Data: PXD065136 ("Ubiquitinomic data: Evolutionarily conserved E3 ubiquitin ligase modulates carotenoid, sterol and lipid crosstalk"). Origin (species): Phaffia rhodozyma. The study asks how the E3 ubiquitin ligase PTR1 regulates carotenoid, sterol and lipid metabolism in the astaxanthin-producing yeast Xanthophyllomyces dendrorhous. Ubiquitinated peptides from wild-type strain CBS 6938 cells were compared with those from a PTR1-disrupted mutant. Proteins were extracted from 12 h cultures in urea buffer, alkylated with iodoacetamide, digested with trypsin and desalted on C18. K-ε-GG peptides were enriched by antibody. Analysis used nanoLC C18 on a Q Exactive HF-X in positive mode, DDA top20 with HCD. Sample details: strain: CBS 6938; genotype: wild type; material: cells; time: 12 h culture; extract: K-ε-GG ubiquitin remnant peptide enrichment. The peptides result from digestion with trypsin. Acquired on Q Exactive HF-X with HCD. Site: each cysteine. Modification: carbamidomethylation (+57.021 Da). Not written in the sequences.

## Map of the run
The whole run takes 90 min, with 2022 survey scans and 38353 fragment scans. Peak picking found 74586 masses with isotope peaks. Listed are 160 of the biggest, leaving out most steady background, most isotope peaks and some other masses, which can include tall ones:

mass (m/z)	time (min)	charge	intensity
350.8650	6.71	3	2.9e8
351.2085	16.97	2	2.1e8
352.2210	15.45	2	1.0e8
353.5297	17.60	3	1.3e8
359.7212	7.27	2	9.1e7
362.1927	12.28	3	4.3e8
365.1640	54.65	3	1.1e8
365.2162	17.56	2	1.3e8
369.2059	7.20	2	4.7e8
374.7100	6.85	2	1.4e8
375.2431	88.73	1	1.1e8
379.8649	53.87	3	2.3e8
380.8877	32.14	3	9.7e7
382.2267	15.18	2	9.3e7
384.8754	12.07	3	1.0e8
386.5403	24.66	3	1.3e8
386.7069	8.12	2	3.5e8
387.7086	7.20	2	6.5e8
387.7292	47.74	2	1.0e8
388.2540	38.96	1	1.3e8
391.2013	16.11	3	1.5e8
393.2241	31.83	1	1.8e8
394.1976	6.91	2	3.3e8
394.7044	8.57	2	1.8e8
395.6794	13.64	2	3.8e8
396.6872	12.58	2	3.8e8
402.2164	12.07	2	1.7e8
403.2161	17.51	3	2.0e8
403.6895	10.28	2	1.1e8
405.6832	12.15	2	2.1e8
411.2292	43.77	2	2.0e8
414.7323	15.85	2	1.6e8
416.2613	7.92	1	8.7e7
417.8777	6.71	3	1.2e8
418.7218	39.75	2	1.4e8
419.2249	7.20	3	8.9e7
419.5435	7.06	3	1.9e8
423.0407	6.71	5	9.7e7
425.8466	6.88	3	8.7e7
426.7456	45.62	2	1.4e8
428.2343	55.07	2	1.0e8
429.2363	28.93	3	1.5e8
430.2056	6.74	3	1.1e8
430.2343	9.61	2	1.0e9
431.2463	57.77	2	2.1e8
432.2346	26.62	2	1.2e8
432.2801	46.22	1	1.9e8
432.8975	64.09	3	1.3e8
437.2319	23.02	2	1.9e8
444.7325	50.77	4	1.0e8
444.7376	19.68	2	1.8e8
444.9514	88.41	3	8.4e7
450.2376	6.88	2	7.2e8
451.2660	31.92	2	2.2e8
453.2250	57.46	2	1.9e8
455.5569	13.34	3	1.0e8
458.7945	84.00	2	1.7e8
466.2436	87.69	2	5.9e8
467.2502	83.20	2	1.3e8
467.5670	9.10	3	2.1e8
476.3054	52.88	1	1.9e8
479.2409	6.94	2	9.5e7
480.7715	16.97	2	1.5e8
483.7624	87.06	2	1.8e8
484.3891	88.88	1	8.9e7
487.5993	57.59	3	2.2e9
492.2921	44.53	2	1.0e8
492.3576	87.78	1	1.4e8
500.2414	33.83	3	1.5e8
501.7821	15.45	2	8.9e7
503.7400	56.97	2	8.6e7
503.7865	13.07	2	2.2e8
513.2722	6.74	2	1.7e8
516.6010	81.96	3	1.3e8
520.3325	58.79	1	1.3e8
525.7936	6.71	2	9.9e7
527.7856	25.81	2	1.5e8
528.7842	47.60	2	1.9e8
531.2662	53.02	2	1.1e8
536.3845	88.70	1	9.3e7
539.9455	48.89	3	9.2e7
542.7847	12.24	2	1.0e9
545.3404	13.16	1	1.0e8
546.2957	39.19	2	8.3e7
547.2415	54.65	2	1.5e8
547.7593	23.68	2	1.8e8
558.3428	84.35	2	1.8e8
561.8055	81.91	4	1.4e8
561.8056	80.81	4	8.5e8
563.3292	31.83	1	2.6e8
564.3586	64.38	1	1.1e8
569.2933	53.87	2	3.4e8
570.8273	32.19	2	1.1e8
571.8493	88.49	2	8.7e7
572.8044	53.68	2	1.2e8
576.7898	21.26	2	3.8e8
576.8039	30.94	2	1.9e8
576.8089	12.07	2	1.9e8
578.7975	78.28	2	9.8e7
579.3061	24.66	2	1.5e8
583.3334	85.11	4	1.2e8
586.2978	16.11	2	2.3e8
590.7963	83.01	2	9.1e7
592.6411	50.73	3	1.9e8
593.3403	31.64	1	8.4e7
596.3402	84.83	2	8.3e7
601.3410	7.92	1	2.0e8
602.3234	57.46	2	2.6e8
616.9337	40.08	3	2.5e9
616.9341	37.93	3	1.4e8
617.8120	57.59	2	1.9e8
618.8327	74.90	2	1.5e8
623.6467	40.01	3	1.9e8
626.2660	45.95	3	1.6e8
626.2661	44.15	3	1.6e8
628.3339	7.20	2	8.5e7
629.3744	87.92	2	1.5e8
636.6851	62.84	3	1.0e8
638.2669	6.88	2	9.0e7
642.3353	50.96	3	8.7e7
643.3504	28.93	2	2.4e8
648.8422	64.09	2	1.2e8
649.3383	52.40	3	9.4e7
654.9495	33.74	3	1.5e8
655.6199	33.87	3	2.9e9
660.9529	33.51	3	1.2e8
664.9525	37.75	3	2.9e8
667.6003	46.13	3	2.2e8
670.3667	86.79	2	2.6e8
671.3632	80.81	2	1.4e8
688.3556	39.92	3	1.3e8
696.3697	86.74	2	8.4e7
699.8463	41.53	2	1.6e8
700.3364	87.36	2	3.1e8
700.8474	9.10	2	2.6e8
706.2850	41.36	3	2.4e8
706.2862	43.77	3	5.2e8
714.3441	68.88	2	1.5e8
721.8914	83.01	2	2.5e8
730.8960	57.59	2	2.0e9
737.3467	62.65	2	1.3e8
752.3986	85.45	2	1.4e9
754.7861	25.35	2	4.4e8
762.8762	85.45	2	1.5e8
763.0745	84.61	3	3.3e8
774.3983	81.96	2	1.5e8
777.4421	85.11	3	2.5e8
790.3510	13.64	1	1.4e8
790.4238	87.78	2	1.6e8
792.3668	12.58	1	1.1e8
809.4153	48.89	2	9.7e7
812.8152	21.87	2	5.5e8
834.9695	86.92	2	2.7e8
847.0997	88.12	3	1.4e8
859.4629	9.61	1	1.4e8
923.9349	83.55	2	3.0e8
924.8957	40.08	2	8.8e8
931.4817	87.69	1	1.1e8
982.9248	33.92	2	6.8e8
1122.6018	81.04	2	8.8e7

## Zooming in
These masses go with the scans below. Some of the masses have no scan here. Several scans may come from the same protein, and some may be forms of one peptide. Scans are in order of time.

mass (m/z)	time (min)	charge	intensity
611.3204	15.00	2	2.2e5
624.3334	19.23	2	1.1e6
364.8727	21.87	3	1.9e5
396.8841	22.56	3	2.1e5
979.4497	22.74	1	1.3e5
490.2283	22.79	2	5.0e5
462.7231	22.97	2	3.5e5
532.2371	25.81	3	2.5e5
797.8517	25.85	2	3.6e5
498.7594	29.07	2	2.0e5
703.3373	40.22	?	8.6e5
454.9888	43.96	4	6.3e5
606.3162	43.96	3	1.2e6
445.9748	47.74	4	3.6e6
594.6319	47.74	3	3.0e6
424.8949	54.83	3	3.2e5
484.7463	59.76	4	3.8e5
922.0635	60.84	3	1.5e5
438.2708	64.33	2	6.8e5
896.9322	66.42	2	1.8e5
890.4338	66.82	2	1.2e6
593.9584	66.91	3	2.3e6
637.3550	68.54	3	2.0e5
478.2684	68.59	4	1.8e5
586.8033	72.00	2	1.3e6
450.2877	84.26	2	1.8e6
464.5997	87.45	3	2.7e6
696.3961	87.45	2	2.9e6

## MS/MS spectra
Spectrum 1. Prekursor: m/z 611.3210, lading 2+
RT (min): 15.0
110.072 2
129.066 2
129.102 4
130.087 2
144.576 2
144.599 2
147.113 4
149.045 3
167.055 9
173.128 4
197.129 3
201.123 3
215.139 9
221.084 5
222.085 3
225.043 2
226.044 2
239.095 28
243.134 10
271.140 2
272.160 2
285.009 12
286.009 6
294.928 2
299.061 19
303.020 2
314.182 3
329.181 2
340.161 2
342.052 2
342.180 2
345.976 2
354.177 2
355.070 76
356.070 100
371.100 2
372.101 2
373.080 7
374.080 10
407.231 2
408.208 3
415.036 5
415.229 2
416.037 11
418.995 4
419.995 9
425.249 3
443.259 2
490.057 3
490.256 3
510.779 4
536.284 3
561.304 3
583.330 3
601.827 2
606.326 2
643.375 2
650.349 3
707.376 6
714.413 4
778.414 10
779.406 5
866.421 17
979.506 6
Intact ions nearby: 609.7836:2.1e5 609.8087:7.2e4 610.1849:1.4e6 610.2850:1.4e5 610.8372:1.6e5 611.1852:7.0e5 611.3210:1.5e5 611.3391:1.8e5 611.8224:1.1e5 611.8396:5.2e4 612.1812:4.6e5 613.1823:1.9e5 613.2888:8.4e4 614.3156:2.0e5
Fragment ions: [(147.11, "y1 +K"), (408.21, "y4 +SSS"), (650.35, "y5 +K(gg)"), (866.42, "y7 +SE"), (979.51, "y8 +I"), (490.26, "y8++"), (243.13, "b2 +EL"), (129.10, "y1-H2O"), (130.09, "y1-NH3"), (215.14, "a2")]
ID: ELISEK(gg)SSSK
Confidence: 90%

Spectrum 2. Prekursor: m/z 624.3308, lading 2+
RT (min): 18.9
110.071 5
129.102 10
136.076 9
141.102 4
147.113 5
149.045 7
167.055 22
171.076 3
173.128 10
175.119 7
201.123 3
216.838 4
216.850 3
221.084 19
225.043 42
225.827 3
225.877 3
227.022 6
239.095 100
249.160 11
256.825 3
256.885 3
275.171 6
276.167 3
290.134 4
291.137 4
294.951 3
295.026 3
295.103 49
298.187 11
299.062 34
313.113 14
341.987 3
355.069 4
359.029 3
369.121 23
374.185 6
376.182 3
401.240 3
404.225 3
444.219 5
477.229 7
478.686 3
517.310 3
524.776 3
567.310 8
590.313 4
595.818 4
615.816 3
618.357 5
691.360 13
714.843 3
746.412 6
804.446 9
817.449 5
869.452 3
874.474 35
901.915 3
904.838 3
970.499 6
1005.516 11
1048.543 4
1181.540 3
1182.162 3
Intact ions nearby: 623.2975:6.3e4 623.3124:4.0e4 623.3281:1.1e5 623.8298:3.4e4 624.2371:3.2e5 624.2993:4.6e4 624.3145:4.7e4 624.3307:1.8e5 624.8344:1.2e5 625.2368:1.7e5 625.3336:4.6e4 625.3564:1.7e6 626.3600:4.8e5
Fragment ions: [(175.12, "y1 +R"), (276.17, "y2 +T"), (404.23, "y3 +Q"), (517.31, "y4 +L"), (618.36, "y5 +T"), (746.41, "y6 +Q"), (817.45, "y7 +A"), (874.47, "y8 +G"), (1005.52, "y9 +M"), (374.19, "b2 +K(gg)M"), (615.82, "p-NH3++")]
ID: K(gg)MGAQTLQTR
Confidence: 90%

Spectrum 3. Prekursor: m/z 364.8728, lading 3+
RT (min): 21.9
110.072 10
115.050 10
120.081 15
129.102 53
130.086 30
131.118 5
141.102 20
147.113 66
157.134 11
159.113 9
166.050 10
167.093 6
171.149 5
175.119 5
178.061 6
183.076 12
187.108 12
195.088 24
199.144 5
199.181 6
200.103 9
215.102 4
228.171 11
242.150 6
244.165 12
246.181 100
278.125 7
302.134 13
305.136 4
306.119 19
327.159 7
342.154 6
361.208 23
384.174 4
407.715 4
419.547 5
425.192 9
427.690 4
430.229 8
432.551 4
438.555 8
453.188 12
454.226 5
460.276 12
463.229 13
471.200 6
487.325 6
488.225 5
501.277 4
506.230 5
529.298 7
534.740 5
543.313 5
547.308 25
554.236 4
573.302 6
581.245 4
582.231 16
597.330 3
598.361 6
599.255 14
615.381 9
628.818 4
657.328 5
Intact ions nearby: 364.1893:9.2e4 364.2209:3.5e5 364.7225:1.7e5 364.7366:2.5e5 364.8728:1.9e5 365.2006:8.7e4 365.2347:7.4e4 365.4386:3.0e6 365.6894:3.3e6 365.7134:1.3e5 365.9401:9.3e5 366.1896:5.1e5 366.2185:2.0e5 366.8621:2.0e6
Fragment ions: none
ID: no peptide assigned

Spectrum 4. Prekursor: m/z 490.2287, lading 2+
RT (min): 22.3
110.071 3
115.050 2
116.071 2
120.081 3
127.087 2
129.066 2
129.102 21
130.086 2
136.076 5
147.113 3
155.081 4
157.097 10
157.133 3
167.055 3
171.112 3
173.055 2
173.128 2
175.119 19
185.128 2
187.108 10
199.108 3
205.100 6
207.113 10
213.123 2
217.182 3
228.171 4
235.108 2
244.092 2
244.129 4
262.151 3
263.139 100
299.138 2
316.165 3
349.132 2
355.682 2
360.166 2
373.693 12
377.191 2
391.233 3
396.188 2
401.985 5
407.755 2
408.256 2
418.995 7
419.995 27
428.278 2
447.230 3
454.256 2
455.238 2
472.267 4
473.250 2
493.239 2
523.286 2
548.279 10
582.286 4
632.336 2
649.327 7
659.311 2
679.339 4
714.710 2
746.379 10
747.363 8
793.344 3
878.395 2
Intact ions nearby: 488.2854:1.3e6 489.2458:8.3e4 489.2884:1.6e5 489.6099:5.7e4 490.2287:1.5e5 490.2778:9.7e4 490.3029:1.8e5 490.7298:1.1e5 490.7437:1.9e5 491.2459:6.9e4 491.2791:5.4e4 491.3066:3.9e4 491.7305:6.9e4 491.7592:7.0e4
Fragment ions: [(175.12, "y1 +R"), (262.15, "y2 +S"), (632.34, "y5 +QIE"), (747.36, "y6 +D"), (878.40, "y7 +M"), (244.13, "y4-NH3++"), (205.10, "a2")]
ID: TMDQIESR
Confidence: 90%

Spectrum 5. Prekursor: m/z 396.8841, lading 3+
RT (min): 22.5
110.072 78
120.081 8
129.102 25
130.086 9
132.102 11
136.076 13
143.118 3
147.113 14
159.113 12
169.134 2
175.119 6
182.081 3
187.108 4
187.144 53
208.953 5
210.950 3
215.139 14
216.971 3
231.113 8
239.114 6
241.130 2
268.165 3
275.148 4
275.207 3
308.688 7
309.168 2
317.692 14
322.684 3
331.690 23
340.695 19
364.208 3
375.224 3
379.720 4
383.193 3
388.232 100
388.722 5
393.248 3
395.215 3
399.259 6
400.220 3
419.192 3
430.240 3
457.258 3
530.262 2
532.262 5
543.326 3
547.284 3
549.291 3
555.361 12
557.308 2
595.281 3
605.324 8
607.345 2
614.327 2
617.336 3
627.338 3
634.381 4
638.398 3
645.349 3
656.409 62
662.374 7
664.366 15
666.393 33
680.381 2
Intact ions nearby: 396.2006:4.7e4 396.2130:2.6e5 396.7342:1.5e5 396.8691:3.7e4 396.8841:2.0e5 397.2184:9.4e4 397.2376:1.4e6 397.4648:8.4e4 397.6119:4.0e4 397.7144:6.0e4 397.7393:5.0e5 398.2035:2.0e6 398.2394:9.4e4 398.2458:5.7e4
Fragment ions: [(147.11, "y1 +K"), (275.21, "y2 +K"), (614.33, "y5 +HSD"), (364.21, "y6++ +L"), (457.26, "y8++ +SV"), (129.10, "y1-H2O"), (130.09, "y1-NH3"), (187.11, "y3-NH3++"), (557.31, "b5-H2O"), (110.07, "imm H"), (120.08, "imm F")]
ID: QFSVLHSDKK
Confidence: 95%

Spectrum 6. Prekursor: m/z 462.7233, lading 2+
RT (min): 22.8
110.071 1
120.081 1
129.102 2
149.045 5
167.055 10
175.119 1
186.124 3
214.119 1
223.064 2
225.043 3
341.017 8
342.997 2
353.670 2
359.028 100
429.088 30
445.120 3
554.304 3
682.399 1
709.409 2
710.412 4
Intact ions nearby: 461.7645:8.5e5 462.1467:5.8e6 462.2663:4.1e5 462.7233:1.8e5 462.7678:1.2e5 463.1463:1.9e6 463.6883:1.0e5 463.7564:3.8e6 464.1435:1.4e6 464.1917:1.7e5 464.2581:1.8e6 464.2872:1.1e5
Fragment ions: none
ID: not identified

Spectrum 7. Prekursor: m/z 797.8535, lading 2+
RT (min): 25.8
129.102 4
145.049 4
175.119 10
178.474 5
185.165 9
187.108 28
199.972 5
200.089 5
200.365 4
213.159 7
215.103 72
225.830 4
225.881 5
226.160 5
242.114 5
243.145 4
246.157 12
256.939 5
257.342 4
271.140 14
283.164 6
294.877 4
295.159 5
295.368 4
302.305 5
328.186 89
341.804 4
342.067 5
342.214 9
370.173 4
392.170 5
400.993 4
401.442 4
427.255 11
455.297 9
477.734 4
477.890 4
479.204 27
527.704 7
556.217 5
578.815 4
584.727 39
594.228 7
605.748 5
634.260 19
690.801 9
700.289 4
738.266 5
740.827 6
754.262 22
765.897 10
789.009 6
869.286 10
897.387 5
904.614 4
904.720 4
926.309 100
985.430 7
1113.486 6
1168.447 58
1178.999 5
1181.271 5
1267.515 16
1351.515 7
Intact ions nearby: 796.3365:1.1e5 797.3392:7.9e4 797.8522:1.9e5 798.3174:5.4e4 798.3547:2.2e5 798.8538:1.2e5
Fragment ions: [(175.12, "y1 +R"), (392.17, "y3 +GC"), (479.20, "y4 +S"), (594.23, "y5 +D"), (754.26, "y6 +C"), (869.29, "y7 +D"), (926.31, "y8 +G"), (1168.45, "y9 +K(gg)"), (584.73, "y9++"), (1267.52, "y10 +V"), (634.26, "y10++"), (690.80, "y11++ +L"), (215.10, "b2 +DV"), (328.19, "b3 +L"), (427.26, "b4 +V"), (187.11, "a2"), (185.17, "int VL-CO"), (213.16, "int VL"), (342.21, "int VK(gg)"), (455.30, "int LVK(gg)")]
ID: DVLVK(gg)GDCDSGCR
Confidence: 99%

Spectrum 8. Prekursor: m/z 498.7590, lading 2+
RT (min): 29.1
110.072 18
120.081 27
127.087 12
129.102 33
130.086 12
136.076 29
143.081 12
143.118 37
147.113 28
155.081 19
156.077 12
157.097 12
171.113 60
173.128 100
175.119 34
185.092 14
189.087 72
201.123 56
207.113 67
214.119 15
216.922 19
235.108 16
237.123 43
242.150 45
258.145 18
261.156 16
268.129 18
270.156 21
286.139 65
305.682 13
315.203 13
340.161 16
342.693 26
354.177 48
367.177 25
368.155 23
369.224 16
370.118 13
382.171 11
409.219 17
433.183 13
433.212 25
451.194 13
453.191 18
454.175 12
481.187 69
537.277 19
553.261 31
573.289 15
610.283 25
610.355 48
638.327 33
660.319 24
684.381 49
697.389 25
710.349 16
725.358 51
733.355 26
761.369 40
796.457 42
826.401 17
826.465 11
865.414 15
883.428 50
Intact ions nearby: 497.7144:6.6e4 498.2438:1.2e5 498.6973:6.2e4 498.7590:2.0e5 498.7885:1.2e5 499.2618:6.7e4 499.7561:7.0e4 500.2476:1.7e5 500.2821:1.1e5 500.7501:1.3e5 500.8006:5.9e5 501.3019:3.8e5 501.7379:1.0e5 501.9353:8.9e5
Fragment ions: [(175.12, "y1 +R"), (409.22, "y3 +SF"), (537.28, "y4 +Q"), (638.33, "y5 +T"), (725.36, "y6 +S"), (826.40, "y7 +T"), (883.43, "y8 +G"), (171.11, "b2 +LG"), (354.18, "y6-H2O++"), (865.41, "y8-H2O"), (433.21, "y8-H2O++"), (143.12, "a2"), (120.08, "imm F")]
ID: LGTSTQSFR
Confidence: 99%

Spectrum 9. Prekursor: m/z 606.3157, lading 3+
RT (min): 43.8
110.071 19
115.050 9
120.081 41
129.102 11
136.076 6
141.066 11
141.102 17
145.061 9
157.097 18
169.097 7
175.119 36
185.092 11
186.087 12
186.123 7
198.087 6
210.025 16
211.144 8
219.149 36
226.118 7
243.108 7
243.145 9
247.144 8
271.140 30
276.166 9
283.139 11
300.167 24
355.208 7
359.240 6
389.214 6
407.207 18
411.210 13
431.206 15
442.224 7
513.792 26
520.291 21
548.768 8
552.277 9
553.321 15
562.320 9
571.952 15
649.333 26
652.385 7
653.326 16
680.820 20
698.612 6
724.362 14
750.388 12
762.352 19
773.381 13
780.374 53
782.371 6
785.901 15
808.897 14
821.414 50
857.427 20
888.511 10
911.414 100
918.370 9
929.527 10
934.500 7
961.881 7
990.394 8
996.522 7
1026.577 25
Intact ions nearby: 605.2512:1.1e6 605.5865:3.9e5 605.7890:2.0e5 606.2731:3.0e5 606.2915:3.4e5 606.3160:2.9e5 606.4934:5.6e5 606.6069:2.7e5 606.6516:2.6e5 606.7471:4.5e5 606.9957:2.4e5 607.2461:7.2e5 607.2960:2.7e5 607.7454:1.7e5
Fragment ions: [(175.12, "y1 +R"), (389.21, "y3 +VD"), (552.28, "y4 +Y"), (653.33, "y5 +T"), (724.36, "y6 +A"), (821.41, "y7 +P"), (411.21, "y7++"), (934.50, "y8 +L"), (785.90, "y12++"), (247.14, "b2 +FV"), (442.22, "b6++"), (996.52, "b7 +L"), (300.17, "b4-H2O++"), (219.15, "a2"), (110.07, "imm H"), (120.08, "imm F"), (136.08, "imm Y")]
ID: FVK(gg)QHELPATYVDR
Confidence: 99%

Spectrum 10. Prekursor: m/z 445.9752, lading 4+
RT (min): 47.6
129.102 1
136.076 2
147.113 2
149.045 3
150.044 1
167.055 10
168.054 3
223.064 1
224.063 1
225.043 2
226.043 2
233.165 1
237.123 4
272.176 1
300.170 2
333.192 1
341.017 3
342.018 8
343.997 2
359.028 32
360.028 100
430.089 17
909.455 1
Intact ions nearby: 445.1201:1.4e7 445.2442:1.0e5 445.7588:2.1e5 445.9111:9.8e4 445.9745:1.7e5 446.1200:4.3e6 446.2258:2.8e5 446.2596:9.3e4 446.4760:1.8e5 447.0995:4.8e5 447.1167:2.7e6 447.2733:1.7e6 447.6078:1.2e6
Fragment ions: [(147.11, "y1 +K"), (909.46, "y8"), (129.10, "y1-H2O"), (237.12, "a2"), (136.08, "imm Y")]
ID: TYNLDHKPDGWHGLK
Confidence: 60%

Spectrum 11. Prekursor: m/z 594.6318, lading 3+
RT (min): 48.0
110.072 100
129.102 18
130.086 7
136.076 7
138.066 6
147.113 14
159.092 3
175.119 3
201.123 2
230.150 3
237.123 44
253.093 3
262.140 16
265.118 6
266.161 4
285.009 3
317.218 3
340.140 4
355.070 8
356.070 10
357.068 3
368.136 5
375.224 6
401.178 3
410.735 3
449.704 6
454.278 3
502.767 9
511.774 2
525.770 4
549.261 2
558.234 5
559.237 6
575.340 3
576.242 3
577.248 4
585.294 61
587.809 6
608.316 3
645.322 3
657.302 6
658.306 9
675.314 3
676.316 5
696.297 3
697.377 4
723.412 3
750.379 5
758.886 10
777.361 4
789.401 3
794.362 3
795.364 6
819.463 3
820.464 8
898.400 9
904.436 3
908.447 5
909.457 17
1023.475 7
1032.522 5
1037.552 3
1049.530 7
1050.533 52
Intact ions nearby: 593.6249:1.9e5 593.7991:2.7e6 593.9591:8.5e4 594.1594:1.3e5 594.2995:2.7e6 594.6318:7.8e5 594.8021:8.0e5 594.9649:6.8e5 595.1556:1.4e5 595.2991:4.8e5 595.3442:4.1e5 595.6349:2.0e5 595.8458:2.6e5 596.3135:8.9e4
Fragment ions: [(147.11, "y1 +K"), (317.22, "y3 +GL"), (454.28, "y4 +H"), (697.38, "y6 +GW"), (909.46, "y8 +PD"), (1037.55, "y9 +K"), (587.81, "y10++ +H"), (645.32, "y11++ +D"), (758.89, "y13++ +NL"), (265.12, "b2 +TY"), (129.10, "y1-H2O"), (130.09, "y1-NH3"), (750.38, "y13-NH3++"), (237.12, "a2"), (253.09, "int DH"), (266.16, "int HK"), (110.07, "imm H"), (136.08, "imm Y"), (159.09, "imm W")]
ID: TYNLDHKPDGWHGLK with an M+1 precursor
Confidence: 99%

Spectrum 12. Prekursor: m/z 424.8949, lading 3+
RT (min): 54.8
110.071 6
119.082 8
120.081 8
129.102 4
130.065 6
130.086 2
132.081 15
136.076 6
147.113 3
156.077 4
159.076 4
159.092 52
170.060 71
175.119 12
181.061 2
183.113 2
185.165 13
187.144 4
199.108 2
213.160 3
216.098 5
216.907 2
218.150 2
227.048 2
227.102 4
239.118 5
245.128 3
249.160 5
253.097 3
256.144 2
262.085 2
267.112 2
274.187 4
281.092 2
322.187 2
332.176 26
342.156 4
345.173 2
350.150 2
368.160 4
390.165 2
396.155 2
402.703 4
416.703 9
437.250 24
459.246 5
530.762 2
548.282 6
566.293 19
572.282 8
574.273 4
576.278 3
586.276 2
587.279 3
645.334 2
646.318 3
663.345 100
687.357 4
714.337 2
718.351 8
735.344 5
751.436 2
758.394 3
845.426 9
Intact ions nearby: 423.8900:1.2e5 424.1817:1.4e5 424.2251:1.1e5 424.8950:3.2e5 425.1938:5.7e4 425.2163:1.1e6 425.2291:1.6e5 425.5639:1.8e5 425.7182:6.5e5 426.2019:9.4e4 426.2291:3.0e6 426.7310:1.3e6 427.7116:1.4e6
Fragment ions: [(175.12, "y1 +R"), (322.19, "y2 +F"), (459.25, "y3 +H"), (574.27, "y4 +D"), (687.36, "y5 +L"), (758.39, "y6 +A"), (845.43, "y7 +S"), (530.76, "y9++ +SQ"), (213.16, "b2 +VI"), (185.17, "a2"), (110.07, "imm H"), (120.08, "imm F")]
ID: VISQSALDHFR
Confidence: 90%

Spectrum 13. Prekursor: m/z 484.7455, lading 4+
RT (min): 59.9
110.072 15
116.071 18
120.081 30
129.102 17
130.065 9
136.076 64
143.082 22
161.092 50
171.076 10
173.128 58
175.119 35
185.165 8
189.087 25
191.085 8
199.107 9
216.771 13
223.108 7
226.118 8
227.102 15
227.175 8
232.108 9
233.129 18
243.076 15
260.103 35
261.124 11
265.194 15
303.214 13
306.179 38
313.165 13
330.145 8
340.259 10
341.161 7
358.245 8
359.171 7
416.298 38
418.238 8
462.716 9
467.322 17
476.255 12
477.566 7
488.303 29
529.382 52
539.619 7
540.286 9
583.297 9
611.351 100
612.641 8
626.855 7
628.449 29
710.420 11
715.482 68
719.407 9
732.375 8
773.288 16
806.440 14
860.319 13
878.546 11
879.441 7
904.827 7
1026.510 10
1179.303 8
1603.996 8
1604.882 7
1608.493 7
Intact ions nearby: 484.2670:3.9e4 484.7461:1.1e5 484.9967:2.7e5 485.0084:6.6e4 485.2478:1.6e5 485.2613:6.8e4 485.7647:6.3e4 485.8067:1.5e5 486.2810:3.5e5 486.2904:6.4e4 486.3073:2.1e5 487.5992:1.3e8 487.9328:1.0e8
Fragment ions: [(175.12, "y1 +R"), (303.21, "y2 +K"), (416.30, "y3 +L"), (529.38, "y4 +L"), (265.19, "y4++"), (628.45, "y5 +V"), (715.48, "y6 +S"), (358.25, "y6++"), (878.55, "y7 +Y"), (488.30, "y8++ +P"), (539.62, "y14+++"), (583.30, "y15+++ +M"), (189.09, "b2 +TS"), (171.08, "b2-H2O"), (161.09, "a2"), (227.18, "int LL"), (233.13, "int PY-CO"), (261.12, "int PY"), (110.07, "imm H"), (136.08, "imm Y")]
ID: TSMSNHTSDPYSVLLKR
Confidence: 99%

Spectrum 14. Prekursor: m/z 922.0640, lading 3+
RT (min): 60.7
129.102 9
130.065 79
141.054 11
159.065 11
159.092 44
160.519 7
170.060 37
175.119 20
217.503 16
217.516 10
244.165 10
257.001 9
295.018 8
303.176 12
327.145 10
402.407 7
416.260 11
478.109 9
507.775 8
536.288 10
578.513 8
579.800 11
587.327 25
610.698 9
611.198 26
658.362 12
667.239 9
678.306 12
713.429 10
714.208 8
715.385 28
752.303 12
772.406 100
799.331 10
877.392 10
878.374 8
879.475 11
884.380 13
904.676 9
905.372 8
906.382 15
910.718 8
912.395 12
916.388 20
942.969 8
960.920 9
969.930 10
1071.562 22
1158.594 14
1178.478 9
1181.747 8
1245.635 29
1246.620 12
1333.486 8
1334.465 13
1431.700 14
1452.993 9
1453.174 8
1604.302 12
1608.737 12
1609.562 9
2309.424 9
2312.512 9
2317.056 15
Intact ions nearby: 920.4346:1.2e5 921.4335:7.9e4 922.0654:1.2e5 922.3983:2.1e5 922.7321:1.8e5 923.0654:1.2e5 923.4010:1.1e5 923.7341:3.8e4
Fragment ions: none
ID: no reliable match

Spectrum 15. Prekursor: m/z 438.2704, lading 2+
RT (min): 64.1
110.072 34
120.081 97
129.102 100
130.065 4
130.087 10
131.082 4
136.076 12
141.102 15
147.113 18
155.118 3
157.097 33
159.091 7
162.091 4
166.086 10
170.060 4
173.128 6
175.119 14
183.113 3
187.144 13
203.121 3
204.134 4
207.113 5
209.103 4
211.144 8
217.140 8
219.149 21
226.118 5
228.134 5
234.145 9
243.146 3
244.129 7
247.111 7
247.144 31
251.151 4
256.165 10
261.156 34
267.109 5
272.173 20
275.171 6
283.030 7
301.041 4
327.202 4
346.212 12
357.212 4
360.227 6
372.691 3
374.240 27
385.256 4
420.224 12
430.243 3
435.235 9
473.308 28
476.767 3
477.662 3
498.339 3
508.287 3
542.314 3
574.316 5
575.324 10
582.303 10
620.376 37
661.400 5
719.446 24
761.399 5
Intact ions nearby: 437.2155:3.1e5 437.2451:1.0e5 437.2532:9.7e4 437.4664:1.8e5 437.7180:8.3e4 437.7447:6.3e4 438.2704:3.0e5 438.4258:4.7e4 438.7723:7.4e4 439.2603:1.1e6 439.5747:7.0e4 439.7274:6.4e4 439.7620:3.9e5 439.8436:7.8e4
Fragment ions: [(147.11, "y1 +K"), (261.16, "y2 +N"), (374.24, "y3 +L"), (473.31, "y4 +V"), (620.38, "y5 +F"), (719.45, "y6 +V"), (360.23, "y6++"), (157.10, "b2 +GV"), (256.17, "b3 +V"), (130.09, "y1-NH3"), (243.15, "y2-H2O"), (244.13, "y2-NH3"), (357.21, "y3-NH3"), (129.10, "a2"), (219.15, "int VF-CO"), (228.13, "int LN"), (247.14, "int VF"), (327.20, "int VLN"), (346.21, "int VVF"), (120.08, "imm F")]
ID: GVVFVLNK
Confidence: 99%

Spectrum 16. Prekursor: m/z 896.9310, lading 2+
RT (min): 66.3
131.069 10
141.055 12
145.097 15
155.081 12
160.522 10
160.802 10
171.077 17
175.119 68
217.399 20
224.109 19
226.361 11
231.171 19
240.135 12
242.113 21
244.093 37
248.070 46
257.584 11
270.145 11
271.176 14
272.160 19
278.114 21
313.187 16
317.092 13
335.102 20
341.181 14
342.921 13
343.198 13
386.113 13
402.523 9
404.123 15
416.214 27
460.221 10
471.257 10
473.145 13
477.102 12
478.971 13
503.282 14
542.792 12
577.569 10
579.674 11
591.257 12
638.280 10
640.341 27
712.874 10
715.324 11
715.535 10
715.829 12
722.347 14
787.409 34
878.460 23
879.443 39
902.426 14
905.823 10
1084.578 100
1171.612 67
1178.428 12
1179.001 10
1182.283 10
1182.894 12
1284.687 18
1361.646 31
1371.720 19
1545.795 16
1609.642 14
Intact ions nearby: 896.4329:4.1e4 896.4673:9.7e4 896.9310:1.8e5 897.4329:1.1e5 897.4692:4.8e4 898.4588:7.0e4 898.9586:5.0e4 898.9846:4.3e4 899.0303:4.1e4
Fragment ions: [(503.28, "y4"), (640.34, "y5 +H"), (787.41, "y6 +F"), (1084.58, "y9 +PTV"), (542.79, "y9++"), (1171.61, "y10 +S"), (1284.69, "y11 +L"), (1371.72, "y12 +S"), (1545.80, "y14 +SS"), (248.07, "b2 +SC"), (335.10, "b3 +S"), (317.09, "b3-H2O"), (404.12, "b4-H2O")]
ID: SCSSSLSPTVFHNLEK
Confidence: 99%

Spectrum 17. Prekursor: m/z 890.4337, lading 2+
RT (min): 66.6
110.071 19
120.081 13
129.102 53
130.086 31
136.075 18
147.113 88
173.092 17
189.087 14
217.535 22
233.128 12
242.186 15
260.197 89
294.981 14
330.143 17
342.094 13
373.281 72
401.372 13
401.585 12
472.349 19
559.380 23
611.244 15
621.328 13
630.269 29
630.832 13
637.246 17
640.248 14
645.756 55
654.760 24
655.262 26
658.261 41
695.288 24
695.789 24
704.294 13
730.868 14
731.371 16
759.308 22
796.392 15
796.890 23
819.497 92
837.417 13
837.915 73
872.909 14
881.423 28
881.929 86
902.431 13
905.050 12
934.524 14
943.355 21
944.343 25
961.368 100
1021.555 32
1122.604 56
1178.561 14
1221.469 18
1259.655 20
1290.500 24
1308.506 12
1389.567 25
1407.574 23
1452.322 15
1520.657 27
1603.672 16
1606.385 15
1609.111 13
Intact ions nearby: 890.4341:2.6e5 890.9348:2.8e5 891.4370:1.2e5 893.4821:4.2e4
Against scan 13, this peptide measures about 156.10 Da lighter. Shared peaks include that scan's b2. Moved by the same mass: that scan's y2 to 147.11 (y1 here), y3 to 260.20 (y2 here), y4 to 373.28 (y3 here), y5 to 472.35 (y4 here), y6 to 559.38 (y5 here).
Fragment ions: [(147.11, "y1 +K"), (260.20, "y2 +L"), (373.28, "y3 +L"), (472.35, "y4 +V"), (559.38, "y5 +S"), (819.50, "y7 +PY"), (934.52, "y8 +D"), (1021.56, "y9 +S"), (1122.60, "y10 +T"), (1259.66, "y11 +H"), (730.87, "y13++ +SN"), (796.39, "y14++ +M"), (189.09, "b2 +TS"), (658.26, "b6"), (759.31, "b7 +T"), (961.37, "b9 +SD"), (611.24, "b11++ +PY"), (1308.51, "b12 +S"), (654.76, "b12++"), (1407.57, "b13 +V"), (704.29, "b13++"), (1520.66, "b14 +L"), (129.10, "y1-H2O"), (130.09, "y1-NH3"), (242.19, "y2-H2O"), (621.33, "y11-H2O++"), (640.25, "b6-H2O"), (943.36, "b9-H2O"), (944.34, "b9-NH3"), (1290.50, "b12-H2O"), (645.76, "b12-H2O++"), (1389.57, "b13-H2O"), (695.29, "b13-H2O++"), (695.79, "b13-NH3++"), (630.27, "a6"), (881.42, "p-H2O++"), (110.07, "imm H"), (136.08, "imm Y"), (655.26, "b12++ 13C"), (731.37, "y13++ 13C"), (796.89, "y14++ 13C")]
ID: TSMSNHTSDPYSVLLK
Confidence: 99%

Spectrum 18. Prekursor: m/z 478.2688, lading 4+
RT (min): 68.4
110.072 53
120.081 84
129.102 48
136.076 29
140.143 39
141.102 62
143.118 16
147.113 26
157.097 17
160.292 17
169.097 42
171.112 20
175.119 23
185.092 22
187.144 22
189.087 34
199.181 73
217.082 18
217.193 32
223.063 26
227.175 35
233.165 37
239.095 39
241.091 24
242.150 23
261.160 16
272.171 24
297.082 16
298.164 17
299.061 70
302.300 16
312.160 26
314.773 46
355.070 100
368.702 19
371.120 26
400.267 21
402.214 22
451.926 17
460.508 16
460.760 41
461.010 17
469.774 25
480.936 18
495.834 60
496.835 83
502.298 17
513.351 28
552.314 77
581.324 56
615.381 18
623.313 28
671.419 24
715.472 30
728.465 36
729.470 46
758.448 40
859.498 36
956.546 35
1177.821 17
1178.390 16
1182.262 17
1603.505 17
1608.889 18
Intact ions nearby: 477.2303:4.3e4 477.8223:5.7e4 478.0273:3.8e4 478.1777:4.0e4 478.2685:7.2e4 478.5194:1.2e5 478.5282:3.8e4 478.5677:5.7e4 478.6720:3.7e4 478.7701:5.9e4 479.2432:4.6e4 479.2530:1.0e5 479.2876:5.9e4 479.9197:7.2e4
Fragment ions: [(175.12, "y1 +R"), (272.17, "y2 +P"), (400.27, "y3 +K"), (513.35, "y4 +L"), (671.42, "y6 +GT"), (758.45, "y7 +S"), (859.50, "y8 +T"), (956.55, "y9 +P"), (552.31, "y10++ +F"), (451.93, "y12+++ +HI"), (480.94, "y13+++ +S"), (581.32, "y16+++ +STL"), (460.51, "y17++++ +P"), (169.10, "b2 +AP"), (469.77, "y9-H2O++"), (141.10, "a2"), (623.31, "int PSTLSH"), (110.07, "imm H"), (120.08, "imm F")]
ID: APSTLSHIFPTSGTLKPR
Confidence: 99%

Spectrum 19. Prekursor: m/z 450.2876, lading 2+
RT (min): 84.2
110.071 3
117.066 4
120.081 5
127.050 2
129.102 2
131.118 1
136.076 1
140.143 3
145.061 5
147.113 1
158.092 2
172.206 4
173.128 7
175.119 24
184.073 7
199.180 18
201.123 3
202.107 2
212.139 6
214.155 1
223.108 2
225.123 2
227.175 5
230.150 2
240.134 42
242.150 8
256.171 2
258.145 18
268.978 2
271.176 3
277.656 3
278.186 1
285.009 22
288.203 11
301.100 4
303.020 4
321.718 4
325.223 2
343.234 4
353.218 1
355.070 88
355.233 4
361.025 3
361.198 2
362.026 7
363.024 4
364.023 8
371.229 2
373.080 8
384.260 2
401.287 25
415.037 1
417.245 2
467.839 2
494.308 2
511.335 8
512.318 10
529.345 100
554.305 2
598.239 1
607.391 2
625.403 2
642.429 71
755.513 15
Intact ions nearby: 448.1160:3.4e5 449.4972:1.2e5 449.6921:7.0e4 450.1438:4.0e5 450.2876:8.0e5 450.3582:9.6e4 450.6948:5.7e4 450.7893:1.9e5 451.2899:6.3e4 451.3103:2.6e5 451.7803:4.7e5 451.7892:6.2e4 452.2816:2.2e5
Fragment ions: [(175.12, "y1 +R"), (288.20, "y2 +L"), (401.29, "y3 +L"), (529.35, "y4 +Q"), (642.43, "y5 +I"), (321.72, "y5++"), (755.51, "y6 +L"), (145.06, "b2 +GS"), (258.15, "b3 +L"), (371.23, "b4 +I"), (158.09, "y1-NH3"), (271.18, "y2-NH3"), (384.26, "y3-NH3"), (511.34, "y4-H2O"), (512.32, "y4-NH3"), (625.40, "y5-NH3"), (127.05, "b2-H2O"), (240.13, "b3-H2O"), (353.22, "b4-H2O"), (117.07, "a2"), (230.15, "a3"), (343.23, "a4"), (173.13, "int SL-CO"), (199.18, "int LI-CO"), (201.12, "int SL"), (214.16, "int IQ-CO"), (227.18, "int LI"), (242.15, "int IQ"), (355.23, "int LIQ")]
ID: GSLIQLLR
Confidence: 99%

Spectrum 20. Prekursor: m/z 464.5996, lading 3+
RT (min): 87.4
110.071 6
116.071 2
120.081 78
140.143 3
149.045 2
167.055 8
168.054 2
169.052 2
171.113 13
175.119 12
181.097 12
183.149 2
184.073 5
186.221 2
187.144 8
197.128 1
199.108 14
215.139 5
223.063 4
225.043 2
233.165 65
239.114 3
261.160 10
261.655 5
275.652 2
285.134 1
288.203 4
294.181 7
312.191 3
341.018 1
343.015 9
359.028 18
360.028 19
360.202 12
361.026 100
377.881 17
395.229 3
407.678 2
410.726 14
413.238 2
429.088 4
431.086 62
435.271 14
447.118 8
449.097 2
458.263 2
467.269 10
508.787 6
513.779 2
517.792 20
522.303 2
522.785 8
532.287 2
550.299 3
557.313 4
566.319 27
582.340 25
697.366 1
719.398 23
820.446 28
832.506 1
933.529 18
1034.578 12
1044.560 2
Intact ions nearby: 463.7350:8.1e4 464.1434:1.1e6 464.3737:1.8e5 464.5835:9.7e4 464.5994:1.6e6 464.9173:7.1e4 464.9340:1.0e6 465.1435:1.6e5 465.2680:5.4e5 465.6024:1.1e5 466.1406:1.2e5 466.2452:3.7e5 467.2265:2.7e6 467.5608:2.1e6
Fragment ions: [(175.12, "y1 +R"), (288.20, "y2 +I"), (435.27, "y3 +F"), (582.34, "y4 +F"), (719.40, "y5 +H"), (360.20, "y5++"), (820.45, "y6 +T"), (410.73, "y6++"), (933.53, "y7 +L"), (467.27, "y7++"), (1034.58, "y8 +T"), (517.79, "y8++"), (566.32, "y9++ +P"), (377.88, "y9+++"), (261.16, "b2 +FL"), (458.26, "y7-H2O++"), (508.79, "y8-H2O++"), (557.31, "y9-H2O++"), (233.17, "a2"), (171.11, "int PT-CO"), (181.10, "int PT-H2O"), (187.14, "int TL-CO"), (197.13, "int TL-H2O"), (199.11, "int PT"), (215.14, "int TL"), (239.11, "int TH"), (285.13, "int HF"), (294.18, "int LPT-H2O"), (312.19, "int LPT"), (413.24, "int PTLT"), (550.30, "int PTLTH"), (697.37, "int PTLTHF"), (110.07, "imm H"), (120.08, "imm F")]
ID: FLPTLTHFFIR
Confidence: 99%

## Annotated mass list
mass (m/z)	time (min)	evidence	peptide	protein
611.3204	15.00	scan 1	ELISEK(gg)SSSK	Sirtuin 2 (Silent mating type information regulation homolog) 2 ( cerevisiae) (A0A0F7SG63)
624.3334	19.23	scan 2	K(gg)MGAQTLQTR	Sirtuin 2 (Silent mating type information regulation homolog) 2 ( cerevisiae) (A0A0F7SG63)
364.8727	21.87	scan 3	unknown	-
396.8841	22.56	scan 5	QFSVLHSDKK	Nucleolar GTP-binding protein 2 (A0A0F7SRX9)
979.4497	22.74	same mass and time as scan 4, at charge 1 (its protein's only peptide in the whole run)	TMDQIESR	Uncharacterized conserved protein (A0A0F7SF82) (rests on one peptide)
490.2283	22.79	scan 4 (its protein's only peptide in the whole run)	TMDQIESR	Uncharacterized conserved protein (A0A0F7SF82) (rests on one peptide)
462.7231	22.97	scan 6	unknown	-
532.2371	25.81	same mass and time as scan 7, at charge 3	DVLVK(gg)GDCDSGCR	Sirtuin 2 (Silent mating type information regulation homolog) 2 ( cerevisiae) (A0A0F7SG63)
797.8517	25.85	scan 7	DVLVK(gg)GDCDSGCR	Sirtuin 2 (Silent mating type information regulation homolog) 2 ( cerevisiae) (A0A0F7SG63)
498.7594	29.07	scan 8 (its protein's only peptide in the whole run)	LGTSTQSFR	diphthine methyl ester synthase (A0A0F7SV68) (rests on one peptide)
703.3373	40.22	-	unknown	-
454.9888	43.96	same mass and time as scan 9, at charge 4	FVK(gg)QHELPATYVDR	Sirtuin 2 (Silent mating type information regulation homolog) 2 ( cerevisiae) (A0A0F7SG63)
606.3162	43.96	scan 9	FVK(gg)QHELPATYVDR	Sirtuin 2 (Silent mating type information regulation homolog) 2 ( cerevisiae) (A0A0F7SG63)
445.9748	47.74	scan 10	TYNLDHKPDGWHGLK (uncertain)	Nucleolar GTP-binding protein 2 (A0A0F7SRX9), if the peptide is right
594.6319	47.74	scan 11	TYNLDHKPDGWHGLK with an M+1 precursor	Nucleolar GTP-binding protein 2 (A0A0F7SRX9)
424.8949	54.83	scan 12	VISQSALDHFR	Nucleolar GTP-binding protein 2 (A0A0F7SRX9)
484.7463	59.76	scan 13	TSMSNHTSDPYSVLLKR	Nucleolar GTP-binding protein 2 (A0A0F7SRX9)
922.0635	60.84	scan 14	unknown	-
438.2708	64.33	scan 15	GVVFVLNK	Nucleolar GTP-binding protein 2 (A0A0F7SRX9)
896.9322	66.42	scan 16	SCSSSLSPTVFHNLEK	Acyl-CoA synthetase (A0A0F7SVA4)
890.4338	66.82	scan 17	TSMSNHTSDPYSVLLK	Nucleolar GTP-binding protein 2 (A0A0F7SRX9)
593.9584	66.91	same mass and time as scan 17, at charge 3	TSMSNHTSDPYSVLLK	Nucleolar GTP-binding protein 2 (A0A0F7SRX9)
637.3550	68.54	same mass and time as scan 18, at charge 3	APSTLSHIFPTSGTLKPR	Acyl-CoA synthetase (A0A0F7SVA4)
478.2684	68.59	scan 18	APSTLSHIFPTSGTLKPR	Acyl-CoA synthetase (A0A0F7SVA4)
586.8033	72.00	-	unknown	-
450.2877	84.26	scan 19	GSLIQLLR	Nucleolar GTP-binding protein 2 (A0A0F7SRX9)
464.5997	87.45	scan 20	FLPTLTHFFIR	Sirtuin 2 (Silent mating type information regulation homolog) 2 ( cerevisiae) (A0A0F7SG63)
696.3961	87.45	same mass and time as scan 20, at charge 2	FLPTLTHFFIR	Sirtuin 2 (Silent mating type information regulation homolog) 2 ( cerevisiae) (A0A0F7SG63)

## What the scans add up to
- Scans 1, 2, 7, 9 and 20: 5 peptides of Sirtuin 2 (Silent mating type information regulation homolog) 2 ( cerevisiae) (A0A0F7SG63, Phaffia rhodozyma). These scans cover residues 210-219, 527-540, 738-748, 905-917 and 965-974 of its 975 residues.
- Scans 5, 11, 12, 13, 15, 17 and 19: 7 peptides of Nucleolar GTP-binding protein 2 (A0A0F7SRX9, Phaffia rhodozyma). These scans cover residues 93-120, 260-267, 303-320 and 421-435 of its 770 residues. Scan 10 may belong here too.
- Scans 16 and 18: 2 peptides of Acyl-CoA synthetase (A0A0F7SVA4, Phaffia rhodozyma). These scans cover residues 2-19 and 303-318 of its 545 residues.